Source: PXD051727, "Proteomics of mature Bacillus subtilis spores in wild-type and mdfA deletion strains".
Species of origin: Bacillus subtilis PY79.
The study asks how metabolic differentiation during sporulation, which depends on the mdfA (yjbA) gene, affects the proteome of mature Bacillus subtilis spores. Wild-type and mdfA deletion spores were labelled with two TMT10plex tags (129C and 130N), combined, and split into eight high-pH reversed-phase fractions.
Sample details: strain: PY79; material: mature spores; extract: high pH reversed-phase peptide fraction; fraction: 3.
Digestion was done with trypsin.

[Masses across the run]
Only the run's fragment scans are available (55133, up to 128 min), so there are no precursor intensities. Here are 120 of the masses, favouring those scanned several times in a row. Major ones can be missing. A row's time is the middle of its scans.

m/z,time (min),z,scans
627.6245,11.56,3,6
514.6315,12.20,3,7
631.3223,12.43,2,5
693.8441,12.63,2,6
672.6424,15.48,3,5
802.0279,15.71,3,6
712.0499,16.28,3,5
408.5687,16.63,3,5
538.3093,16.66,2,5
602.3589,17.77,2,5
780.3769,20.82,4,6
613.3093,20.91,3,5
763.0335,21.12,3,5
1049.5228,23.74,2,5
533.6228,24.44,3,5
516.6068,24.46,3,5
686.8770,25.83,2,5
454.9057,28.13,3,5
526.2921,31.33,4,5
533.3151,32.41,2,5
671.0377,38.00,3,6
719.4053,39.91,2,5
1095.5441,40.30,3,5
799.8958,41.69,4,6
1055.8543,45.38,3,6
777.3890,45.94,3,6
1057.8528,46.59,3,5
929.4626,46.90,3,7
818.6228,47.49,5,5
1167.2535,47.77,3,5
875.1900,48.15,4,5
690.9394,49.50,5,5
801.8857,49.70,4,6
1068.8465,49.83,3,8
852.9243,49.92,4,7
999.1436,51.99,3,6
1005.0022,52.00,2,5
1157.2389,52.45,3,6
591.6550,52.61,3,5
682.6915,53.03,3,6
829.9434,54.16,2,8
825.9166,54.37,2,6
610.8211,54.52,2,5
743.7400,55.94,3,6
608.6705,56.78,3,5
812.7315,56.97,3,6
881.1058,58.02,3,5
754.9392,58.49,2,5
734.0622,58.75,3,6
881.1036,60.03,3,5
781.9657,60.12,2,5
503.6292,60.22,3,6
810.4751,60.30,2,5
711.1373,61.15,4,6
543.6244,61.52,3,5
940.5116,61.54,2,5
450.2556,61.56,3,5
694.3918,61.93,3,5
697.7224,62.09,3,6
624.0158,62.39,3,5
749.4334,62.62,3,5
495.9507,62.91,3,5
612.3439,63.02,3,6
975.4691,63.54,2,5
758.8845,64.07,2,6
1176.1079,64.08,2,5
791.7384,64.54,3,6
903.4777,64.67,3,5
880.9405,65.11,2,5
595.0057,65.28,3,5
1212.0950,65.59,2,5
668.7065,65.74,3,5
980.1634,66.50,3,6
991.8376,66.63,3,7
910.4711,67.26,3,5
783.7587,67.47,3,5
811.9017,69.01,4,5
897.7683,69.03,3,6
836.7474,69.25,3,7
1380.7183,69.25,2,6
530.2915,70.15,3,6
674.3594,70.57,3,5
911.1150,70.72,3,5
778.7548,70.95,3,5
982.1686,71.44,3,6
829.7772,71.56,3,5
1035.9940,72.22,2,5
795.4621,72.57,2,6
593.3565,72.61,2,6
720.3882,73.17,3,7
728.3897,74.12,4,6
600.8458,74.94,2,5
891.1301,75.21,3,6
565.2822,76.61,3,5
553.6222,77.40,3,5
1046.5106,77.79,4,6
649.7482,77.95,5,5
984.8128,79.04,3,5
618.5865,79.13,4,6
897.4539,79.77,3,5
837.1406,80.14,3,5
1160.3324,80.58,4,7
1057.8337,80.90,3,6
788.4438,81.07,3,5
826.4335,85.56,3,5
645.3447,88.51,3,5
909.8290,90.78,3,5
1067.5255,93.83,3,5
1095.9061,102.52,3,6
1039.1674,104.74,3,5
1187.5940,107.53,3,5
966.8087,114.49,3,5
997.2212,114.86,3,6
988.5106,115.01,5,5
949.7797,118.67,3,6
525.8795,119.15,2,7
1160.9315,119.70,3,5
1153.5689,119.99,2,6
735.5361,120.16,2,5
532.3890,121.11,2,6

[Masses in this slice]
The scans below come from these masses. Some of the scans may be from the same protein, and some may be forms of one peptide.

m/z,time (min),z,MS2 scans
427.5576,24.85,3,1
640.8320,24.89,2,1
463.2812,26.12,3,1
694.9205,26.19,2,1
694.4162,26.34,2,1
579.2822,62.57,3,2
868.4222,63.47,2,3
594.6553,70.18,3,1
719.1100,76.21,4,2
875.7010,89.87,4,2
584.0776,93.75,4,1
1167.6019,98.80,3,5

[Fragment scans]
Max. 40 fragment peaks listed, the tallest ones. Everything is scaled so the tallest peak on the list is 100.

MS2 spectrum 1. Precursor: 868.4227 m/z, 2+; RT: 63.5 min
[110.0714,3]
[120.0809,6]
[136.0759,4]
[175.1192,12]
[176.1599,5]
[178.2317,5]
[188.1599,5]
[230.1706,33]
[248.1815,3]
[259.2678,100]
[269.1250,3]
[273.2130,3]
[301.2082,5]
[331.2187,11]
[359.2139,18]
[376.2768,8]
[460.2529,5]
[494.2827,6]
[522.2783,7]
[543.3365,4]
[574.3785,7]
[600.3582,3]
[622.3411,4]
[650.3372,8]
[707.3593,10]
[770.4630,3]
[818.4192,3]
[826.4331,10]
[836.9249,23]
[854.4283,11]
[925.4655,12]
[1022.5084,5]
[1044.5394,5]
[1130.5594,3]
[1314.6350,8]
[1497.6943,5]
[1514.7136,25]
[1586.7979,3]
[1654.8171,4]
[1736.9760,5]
Suggested sequence: [+229.1629]-EYQGFAFGM[+15.9949]GVER - 99%
Marked peaks:
175.1192,y(1)
460.2529,y(4)
359.2139,b(1)
522.2783,b(2)
650.3372,b(3)
707.3593,b(4)
854.4283,b(5)
925.4655,b(6)
818.4192,y(8)-CH4SO
1022.5084,y(10)-CH4SO
331.2187,a(1)
494.2827,a(2)
622.3411,a(3)
826.4331,a(5)
120.0809,Imm-F
136.0759,Imm-Y
230.1706,intact tag

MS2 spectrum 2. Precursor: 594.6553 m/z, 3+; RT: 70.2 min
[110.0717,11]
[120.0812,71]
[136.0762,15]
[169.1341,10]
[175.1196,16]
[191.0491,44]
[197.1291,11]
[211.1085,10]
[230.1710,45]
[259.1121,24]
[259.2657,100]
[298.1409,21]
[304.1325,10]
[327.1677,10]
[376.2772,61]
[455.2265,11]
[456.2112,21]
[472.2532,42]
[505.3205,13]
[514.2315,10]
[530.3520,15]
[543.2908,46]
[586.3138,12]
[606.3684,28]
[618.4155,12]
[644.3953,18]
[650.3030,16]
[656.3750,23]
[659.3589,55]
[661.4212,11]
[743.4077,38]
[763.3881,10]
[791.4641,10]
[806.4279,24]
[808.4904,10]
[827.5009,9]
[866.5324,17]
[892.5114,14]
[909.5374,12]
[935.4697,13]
Suggested sequence: [+229.1629]-ATAADFEAAVTEK[+229.1629] - 90%
Marked peaks:
376.2772,y(1)
505.3205,y(2)
606.3684,y(3)
659.3589,b(5)
806.4279,b(6)
935.4697,b(7)
120.0812,Imm-F
230.1710,intact tag

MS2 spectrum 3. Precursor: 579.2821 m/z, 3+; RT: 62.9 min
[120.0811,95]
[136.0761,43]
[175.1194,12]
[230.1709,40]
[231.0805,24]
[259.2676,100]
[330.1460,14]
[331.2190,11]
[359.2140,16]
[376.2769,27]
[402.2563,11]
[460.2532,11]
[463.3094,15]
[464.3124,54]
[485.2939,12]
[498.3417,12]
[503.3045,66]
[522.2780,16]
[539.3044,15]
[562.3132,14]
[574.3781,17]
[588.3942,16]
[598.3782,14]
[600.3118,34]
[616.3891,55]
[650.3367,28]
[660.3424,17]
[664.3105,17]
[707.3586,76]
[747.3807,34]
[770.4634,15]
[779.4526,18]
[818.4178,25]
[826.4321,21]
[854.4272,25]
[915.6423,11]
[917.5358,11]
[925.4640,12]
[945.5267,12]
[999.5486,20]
Same neutral mass as scan 1, in a different charge state. Shared peaks include scan 1's b(1), b(2), b(3), b(4), b(5), b(6), y(1) and y(4).
Suggested sequence: [+229.1629]-EYQGFAFGM[+15.9949]GVER - 99%
Marked peaks:
175.1194,y(1)
460.2532,y(4)
664.3105,y(6)
359.2140,b(1)
522.2780,b(2)
650.3367,b(3)
707.3586,b(4)
854.4272,b(5)
925.4640,b(6)
600.3118,y(6)-CH4SO
747.3807,y(7)-CH4SO
818.4178,y(8)-CH4SO
331.2190,a(1)
826.4321,a(5)
120.0811,Imm-F
136.0761,Imm-Y
230.1709,intact tag

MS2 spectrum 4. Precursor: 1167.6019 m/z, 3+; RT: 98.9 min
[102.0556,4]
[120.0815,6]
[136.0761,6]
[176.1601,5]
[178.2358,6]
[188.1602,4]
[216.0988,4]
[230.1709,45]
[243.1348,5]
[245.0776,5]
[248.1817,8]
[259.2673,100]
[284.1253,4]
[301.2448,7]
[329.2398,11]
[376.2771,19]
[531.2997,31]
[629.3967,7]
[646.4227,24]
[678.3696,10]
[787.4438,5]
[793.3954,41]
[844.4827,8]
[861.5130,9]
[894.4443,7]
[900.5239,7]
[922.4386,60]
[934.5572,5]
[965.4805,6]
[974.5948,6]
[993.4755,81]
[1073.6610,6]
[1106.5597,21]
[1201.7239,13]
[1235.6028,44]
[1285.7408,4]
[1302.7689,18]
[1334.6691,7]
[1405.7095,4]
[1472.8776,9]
Suggested sequence: [+229.1629]-VSDFDEALEVANN[+0.9840]TEYGLTGAVITNNRK[+229.1629] selected as M+1 - 40%; alternatively [+229.1629]-VSDFDEALEVAN[+0.9840]NTEYGLTGAVITNNRK[+229.1629] selected as M+1 - 40%; alternatively [+229.1629]-VSDFDEALEVAN[+0.9840]N[+0.9840]TEYGLTGAVITNNRK[+229.1629] - 10%
Marked peaks, taking the likeliest candidate:
376.2771,y(1)
646.4227,y(3)
861.5130,y(5)
974.5948,y(6)
1073.6610,y(7)
1201.7239,y(9)
1302.7689,y(10)
1472.8776,y(12)
329.2398,b(1)
531.2997,b(3)
678.3696,b(4)
793.3954,b(5)
922.4386,b(6)
993.4755,b(7)
1106.5597,b(8)
1235.6028,b(9)
1334.6691,b(10)
1405.7095,b(11)
629.3967,y(3)-NH3
844.4827,y(5)-NH3
1285.7408,y(10)-NH3
301.2448,a(1)
894.4443,a(6)
965.4805,a(7)
216.0988,int. TN
243.1348,int. LE
245.0776,int. DE
102.0556,Imm-E
120.0815,Imm-F
136.0761,Imm-Y
230.1709,intact tag

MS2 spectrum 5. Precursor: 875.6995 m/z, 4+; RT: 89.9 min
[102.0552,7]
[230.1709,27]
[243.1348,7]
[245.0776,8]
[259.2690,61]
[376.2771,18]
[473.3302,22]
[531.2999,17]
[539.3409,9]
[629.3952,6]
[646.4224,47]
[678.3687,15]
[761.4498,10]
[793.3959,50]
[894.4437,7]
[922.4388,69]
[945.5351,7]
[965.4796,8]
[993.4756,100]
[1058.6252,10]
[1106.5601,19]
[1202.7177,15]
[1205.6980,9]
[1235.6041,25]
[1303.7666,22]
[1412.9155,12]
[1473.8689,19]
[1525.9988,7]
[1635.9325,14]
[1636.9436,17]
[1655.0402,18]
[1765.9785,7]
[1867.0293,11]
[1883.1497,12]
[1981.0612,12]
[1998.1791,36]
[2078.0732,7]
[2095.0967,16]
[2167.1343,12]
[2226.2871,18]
Suggested sequence: [+229.1629]-VSDFDEALEVANNTEYGLTGAVITN[+0.9840]NRK[+229.1629] - 99%
Marked peaks:
376.2771,y(1)
646.4224,y(3)
761.4498,y(4)
1202.7177,y(9)
1303.7666,y(10)
1473.8689,y(12)
1765.9785,y(14)
1867.0293,y(15)
1981.0612,y(16)
2095.0967,y(17)
531.2999,b(3)
678.3687,b(4)
793.3959,b(5)
922.4388,b(6)
993.4756,b(7)
1106.5601,b(8)
1235.6041,b(9)
629.3952,y(3)-NH3
2078.0732,y(17)-NH3
894.4437,a(6)
965.4796,a(7)
243.1348,int. LE
245.0776,int. DE
102.0552,Imm-E
230.1709,intact tag

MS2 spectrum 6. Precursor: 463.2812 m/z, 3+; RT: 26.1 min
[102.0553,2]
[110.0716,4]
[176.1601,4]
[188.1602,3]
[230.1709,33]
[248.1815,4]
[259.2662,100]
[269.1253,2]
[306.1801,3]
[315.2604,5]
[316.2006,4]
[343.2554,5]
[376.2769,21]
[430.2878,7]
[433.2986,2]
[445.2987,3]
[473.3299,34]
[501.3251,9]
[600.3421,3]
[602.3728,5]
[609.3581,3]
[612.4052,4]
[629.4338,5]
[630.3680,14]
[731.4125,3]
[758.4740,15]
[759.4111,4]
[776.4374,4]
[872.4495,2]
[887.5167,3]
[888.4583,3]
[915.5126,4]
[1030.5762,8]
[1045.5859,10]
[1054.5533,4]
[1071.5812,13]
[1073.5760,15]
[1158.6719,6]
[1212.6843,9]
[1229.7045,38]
Suggested sequence: [+229.1629]-LSAEERPK[+229.1629] - 99%
Marked peaks:
376.2769,y(1)
473.3299,y(2)
629.4338,y(3)
758.4740,y(4)
887.5167,y(5)
1045.5859,y(7)
343.2554,b(1)
430.2878,b(2)
501.3251,b(3)
630.3680,b(4)
759.4111,b(5)
915.5126,b(6)
612.4052,y(3)-NH3
315.2604,a(1)
602.3728,a(4)
731.4125,a(5)
102.0553,Imm-E
230.1709,intact tag

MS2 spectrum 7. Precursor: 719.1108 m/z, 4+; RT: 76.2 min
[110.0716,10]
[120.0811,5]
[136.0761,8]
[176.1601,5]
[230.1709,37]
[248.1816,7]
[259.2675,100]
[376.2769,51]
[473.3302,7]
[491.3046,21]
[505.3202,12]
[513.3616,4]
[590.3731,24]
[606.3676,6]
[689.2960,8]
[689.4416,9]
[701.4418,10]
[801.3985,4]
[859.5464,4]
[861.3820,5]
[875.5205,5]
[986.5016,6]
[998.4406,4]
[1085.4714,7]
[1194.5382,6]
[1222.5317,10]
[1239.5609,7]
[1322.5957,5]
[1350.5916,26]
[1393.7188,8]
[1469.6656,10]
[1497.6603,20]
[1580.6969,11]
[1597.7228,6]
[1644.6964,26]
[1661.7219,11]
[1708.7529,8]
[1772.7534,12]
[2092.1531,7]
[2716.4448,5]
Suggested sequence: [+229.1629]-DNDDATHSHQFM[+15.9949]QIEGLVVDK[+229.1629] - 99%
Marked peaks:
376.2769,y(1)
491.3046,y(2)
590.3731,y(3)
689.4416,y(4)
859.5464,y(6)
689.2960,b(4)
861.3820,b(6)
998.4406,b(7)
1085.4714,b(8)
1222.5317,b(9)
1350.5916,b(10)
1497.6603,b(11)
1644.6964,b(12)
1772.7534,b(13)
606.3676,y(9)-H2O++
1580.6969,b(12)-CH4SO
1708.7529,b(13)-CH4SO
1194.5382,a(9)
1322.5957,a(10)
1469.6656,a(11)
110.0716,Imm-H
120.0811,Imm-F
230.1709,intact tag

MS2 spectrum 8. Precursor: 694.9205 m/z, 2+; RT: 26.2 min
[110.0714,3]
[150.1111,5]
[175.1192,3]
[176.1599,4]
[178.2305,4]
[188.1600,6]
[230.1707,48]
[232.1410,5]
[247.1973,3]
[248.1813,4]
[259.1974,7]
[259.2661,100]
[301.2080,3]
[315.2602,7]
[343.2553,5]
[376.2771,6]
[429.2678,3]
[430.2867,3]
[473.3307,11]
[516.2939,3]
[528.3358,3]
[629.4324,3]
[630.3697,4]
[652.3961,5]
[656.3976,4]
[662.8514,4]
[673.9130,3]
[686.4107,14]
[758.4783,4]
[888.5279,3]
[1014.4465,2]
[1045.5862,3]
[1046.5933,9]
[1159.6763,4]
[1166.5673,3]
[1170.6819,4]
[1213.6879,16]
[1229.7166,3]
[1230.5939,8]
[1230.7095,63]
Suggested sequence: [+229.1629]-LSAEERPK[+229.1629] selected as M+1 - 85%
Marked peaks:
376.2771,y(1)
473.3307,y(2)
629.4324,y(3)
758.4783,y(4)
1045.5862,y(7)
343.2553,b(1)
430.2867,b(2)
630.3697,b(4)
315.2602,a(1)
230.1707,intact tag
1046.5933,y(7) isotope

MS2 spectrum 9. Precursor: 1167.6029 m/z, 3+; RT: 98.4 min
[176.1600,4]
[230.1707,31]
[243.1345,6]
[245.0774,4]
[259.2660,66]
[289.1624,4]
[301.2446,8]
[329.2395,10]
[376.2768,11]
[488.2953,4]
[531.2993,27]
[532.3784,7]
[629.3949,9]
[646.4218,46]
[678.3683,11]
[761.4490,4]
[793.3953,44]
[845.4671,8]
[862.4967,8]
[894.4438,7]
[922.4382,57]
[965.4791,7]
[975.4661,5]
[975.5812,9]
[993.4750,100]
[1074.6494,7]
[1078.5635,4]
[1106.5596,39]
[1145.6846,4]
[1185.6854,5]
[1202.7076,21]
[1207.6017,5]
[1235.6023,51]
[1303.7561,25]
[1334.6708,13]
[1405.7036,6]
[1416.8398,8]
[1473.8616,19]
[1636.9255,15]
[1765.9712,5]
Suggested sequence: [+229.1629]-VSDFDEALEVANNTEYGLTGAVITN[+0.9840]NRK[+229.1629] selected as M+1 - 75%; alternatively [+229.1629]-VSDFDEALEVANN[+0.9840]TEYGLTGAVITN[+0.9840]NRK[+229.1629] - 5%; alternatively [+229.1629]-VSDFDEALEVAN[+0.9840]NTEYGLTGAVITN[+0.9840]NRK[+229.1629] - 5%
Marked peaks, taking the likeliest candidate:
376.2768,y(1)
532.3784,y(2)
646.4218,y(3)
761.4490,y(4)
862.4967,y(5)
975.5812,y(6)
488.2953,y(6)++
1074.6494,y(7)
1145.6846,y(8)
1202.7076,y(9)
1303.7561,y(10)
1416.8398,y(11)
1473.8616,y(12)
1636.9255,y(13)
1765.9712,y(14)
329.2395,b(1)
531.2993,b(3)
678.3683,b(4)
793.3953,b(5)
922.4382,b(6)
993.4750,b(7)
1106.5596,b(8)
1235.6023,b(9)
1334.6708,b(10)
1405.7036,b(11)
629.3949,y(3)-NH3
845.4671,y(5)-NH3
1185.6854,y(9)-NH3
975.4661,b(7)-H2O
301.2446,a(1)
894.4438,a(6)
965.4791,a(7)
1078.5635,a(8)
1207.6017,a(9)
243.1345,int. LE
245.0774,int. DE
230.1707,intact tag

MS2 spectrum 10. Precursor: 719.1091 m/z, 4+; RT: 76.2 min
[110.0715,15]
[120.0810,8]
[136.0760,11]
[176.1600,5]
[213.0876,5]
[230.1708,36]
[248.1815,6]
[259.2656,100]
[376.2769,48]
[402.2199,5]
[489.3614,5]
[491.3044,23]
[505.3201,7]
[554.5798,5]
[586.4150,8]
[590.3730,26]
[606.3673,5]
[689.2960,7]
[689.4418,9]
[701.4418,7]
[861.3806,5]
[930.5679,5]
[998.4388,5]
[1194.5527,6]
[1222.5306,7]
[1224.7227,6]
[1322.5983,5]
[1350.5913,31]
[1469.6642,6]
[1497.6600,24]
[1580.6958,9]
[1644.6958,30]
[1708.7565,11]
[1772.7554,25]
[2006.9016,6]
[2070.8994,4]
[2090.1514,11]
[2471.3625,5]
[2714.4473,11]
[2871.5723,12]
The same precursor as scan 7 and at about the same time. The peaks in common include scan 7's b(10), b(11), b(12), b(13), y(1), y(2), y(3) and y(4).
Suggested sequence: [+229.1629]-DNDDATHSHQFM[+15.9949]QIEGLVVDK[+229.1629] - 99%
Marked peaks:
376.2769,y(1)
491.3044,y(2)
590.3730,y(3)
689.4418,y(4)
689.2960,b(4)
861.3806,b(6)
998.4388,b(7)
1222.5306,b(9)
1350.5913,b(10)
1497.6600,b(11)
1644.6958,b(12)
1772.7554,b(13)
606.3673,y(9)-H2O++
1580.6958,b(12)-CH4SO
1708.7565,b(13)-CH4SO
1322.5983,a(10)
1469.6642,a(11)
110.0715,Imm-H
120.0810,Imm-F
230.1708,intact tag

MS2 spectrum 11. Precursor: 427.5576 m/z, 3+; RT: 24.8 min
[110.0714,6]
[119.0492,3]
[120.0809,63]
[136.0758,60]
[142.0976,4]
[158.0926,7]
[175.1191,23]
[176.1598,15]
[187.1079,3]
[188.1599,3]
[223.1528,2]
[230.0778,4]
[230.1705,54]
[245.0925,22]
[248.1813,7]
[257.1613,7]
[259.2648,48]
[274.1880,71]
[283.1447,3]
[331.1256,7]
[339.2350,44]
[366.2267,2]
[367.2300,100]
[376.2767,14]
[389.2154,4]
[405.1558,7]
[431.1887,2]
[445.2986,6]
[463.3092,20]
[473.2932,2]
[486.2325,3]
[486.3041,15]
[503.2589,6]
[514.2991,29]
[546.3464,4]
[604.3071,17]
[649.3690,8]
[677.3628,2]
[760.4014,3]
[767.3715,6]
Suggested sequence: [+229.1629]-HFYTNDVR - 99%
Marked peaks:
175.1191,y(1)
274.1880,y(2)
389.2154,y(3)
503.2589,y(4)
604.3071,y(5)
767.3715,y(6)
367.2300,b(1)
514.2991,b(2)
677.3628,b(3)
158.0926,y(1)-NH3
257.1613,y(2)-NH3
486.2325,y(4)-NH3
760.4014,b(4)-H2O
339.2350,a(1)
486.3041,a(2)
649.3690,a(3)
230.0778,int. ND
331.1256,int. TND
110.0714,Imm-H
120.0809,Imm-F
136.0758,Imm-Y
230.1705,intact tag

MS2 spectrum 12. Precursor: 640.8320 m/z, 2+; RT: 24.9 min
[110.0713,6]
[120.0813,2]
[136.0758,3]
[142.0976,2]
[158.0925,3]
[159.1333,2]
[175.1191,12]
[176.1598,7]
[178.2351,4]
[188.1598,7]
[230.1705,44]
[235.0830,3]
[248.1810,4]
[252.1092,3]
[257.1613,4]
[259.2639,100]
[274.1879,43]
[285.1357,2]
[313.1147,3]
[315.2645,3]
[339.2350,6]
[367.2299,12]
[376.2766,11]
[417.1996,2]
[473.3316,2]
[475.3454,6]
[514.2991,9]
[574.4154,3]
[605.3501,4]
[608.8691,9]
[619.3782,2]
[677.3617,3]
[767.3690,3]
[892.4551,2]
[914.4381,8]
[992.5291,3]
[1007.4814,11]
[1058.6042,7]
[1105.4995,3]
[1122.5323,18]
Same neutral mass as scan 11, at another charge and at about the same time. Recurring here: that scan's b(1), b(2), b(3), y(1), y(2) and y(6).
Suggested sequence: [+229.1629]-HFYTNDVR - 99%
Marked peaks:
175.1191,y(1)
274.1879,y(2)
767.3690,y(6)
914.4381,y(7)
367.2299,b(1)
514.2991,b(2)
677.3617,b(3)
892.4551,b(5)
1007.4814,b(6)
158.0925,y(1)-NH3
257.1613,y(2)-NH3
339.2350,a(1)
110.0713,Imm-H
120.0813,Imm-F
136.0758,Imm-Y
230.1705,intact tag

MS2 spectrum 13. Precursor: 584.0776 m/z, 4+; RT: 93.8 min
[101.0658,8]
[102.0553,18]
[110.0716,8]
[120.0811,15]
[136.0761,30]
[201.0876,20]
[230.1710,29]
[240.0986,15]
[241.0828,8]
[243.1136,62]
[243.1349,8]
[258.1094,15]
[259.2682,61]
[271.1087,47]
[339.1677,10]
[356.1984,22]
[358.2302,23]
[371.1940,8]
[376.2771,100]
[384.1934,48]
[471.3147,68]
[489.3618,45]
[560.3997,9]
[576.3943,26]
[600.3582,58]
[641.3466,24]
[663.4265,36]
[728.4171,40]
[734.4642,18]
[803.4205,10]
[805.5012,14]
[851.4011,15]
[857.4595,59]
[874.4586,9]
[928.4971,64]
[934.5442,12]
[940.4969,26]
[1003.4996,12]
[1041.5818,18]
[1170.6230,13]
Suggested sequence: [+229.1629]-QLEQEALEQVEAASSLK[+229.1629] selected as M+2 - 99%
Marked peaks:
376.2771,y(1)
489.3618,y(2)
576.3943,y(3)
663.4265,y(4)
734.4642,y(5)
805.5012,y(6)
934.5442,y(7)
358.2302,b(1)
471.3147,b(2)
600.3582,b(3)
728.4171,b(4)
857.4595,b(5)
928.4971,b(6)
1041.5818,b(7)
1170.6230,b(8)
201.0876,int. EA
240.0986,int. EQ-H2O
243.1349,int. LE
258.1094,int. EQ
371.1940,int. LEQ
102.0553,Imm-E
230.1710,intact tag

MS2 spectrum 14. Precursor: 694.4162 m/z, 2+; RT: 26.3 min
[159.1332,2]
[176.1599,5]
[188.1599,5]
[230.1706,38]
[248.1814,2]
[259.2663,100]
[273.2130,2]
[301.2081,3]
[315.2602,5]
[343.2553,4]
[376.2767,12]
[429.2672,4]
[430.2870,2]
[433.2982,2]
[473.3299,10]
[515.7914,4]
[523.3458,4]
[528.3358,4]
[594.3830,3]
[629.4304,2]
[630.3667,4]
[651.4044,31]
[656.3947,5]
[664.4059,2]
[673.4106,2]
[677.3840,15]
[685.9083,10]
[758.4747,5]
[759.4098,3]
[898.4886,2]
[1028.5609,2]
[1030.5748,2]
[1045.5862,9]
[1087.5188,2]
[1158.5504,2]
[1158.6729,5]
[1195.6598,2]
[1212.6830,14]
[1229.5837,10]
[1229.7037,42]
Same neutral mass as scan 6, at another charge and at about the same time. Shared peaks include that scan's b(2), b(4), b(5), y(1), y(2), y(3), y(4) and y(7).
Suggested sequence: [+229.1629]-LSAEERPK[+229.1629] - 99%
Marked peaks:
376.2767,y(1)
473.3299,y(2)
629.4304,y(3)
758.4747,y(4)
1045.5862,y(7)
343.2553,b(1)
430.2870,b(2)
630.3667,b(4)
759.4098,b(5)
1028.5609,y(7)-NH3
898.4886,b(6)-NH3
315.2602,a(1)
685.9083,p-NH3++
230.1706,intact tag

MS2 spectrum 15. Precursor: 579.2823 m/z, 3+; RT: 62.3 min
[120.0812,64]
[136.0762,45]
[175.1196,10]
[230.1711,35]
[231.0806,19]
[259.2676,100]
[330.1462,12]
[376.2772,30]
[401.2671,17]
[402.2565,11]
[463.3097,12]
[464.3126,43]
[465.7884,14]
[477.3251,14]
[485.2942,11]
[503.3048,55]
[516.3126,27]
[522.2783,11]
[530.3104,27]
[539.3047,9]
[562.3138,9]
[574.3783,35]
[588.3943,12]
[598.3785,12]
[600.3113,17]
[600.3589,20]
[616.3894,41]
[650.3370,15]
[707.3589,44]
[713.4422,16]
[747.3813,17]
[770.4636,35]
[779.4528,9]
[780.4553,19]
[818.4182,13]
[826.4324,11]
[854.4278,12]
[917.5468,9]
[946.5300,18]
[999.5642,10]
The same precursor as scan 3. Shared peaks include that scan's b(2), b(3), b(4), b(5) and y(1).
Suggested sequence: [+229.1629]-EYQGFAFGM[+15.9949]GVER - 90%
Marked peaks:
175.1196,y(1)
522.2783,b(2)
650.3370,b(3)
707.3589,b(4)
854.4278,b(5)
600.3113,y(6)-CH4SO
747.3813,y(7)-CH4SO
818.4182,y(8)-CH4SO
826.4324,a(5)
120.0812,Imm-F
136.0762,Imm-Y
230.1711,intact tag
Probable second peptide in the scan: [+229.1629]-ALEGLGYTEPTK[+229.1629], 3+, precursor 579.67. Ions: y(1) 376.2772, y(2) 477.3251, y(3) 574.3783, b(4) 600.3589, b(5) 713.4422, b(6) 770.4636

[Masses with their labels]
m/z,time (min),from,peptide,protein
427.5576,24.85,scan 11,[+229.1629]-HFYTNDVR,pheS
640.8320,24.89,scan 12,[+229.1629]-HFYTNDVR,pheS
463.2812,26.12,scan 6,[+229.1629]-LSAEERPK[+229.1629],pheS
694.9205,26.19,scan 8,[+229.1629]-LSAEERPK[+229.1629] selected as M+1,pheS
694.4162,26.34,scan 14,[+229.1629]-LSAEERPK[+229.1629],pheS
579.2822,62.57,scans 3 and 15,[+229.1629]-EYQGFAFGM[+15.9949]GVER,pheS
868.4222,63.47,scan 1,[+229.1629]-EYQGFAFGM[+15.9949]GVER,pheS
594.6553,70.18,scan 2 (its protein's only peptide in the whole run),[+229.1629]-ATAADFEAAVTEK[+229.1629],yugH (rests on one peptide)
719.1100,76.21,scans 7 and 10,[+229.1629]-DNDDATHSHQFM[+15.9949]QIEGLVVDK[+229.1629],pheS
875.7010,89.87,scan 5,[+229.1629]-VSDFDEALEVANNTEYGLTGAVITN[+0.9840]NRK[+229.1629],putC
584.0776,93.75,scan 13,[+229.1629]-QLEQEALEQVEAASSLK[+229.1629] selected as M+2,pheS
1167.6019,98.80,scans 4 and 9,[+229.1629]-VSDFDEALEVANNTEYGLTGAVITN[+0.9840]NRK[+229.1629] selected as M+1 (modification uncertain),putC

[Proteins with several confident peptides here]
- Scans 1, 3, 6, 7, 8, 10, 11, 12, 13, 14 and 15: 5 peptides of Phenylalanine--tRNA ligase alpha subunit (pheS, P17921). These scans cover residues 7-23, 49-56, 200-220, 304-316 and 329-336 of its 344 residues.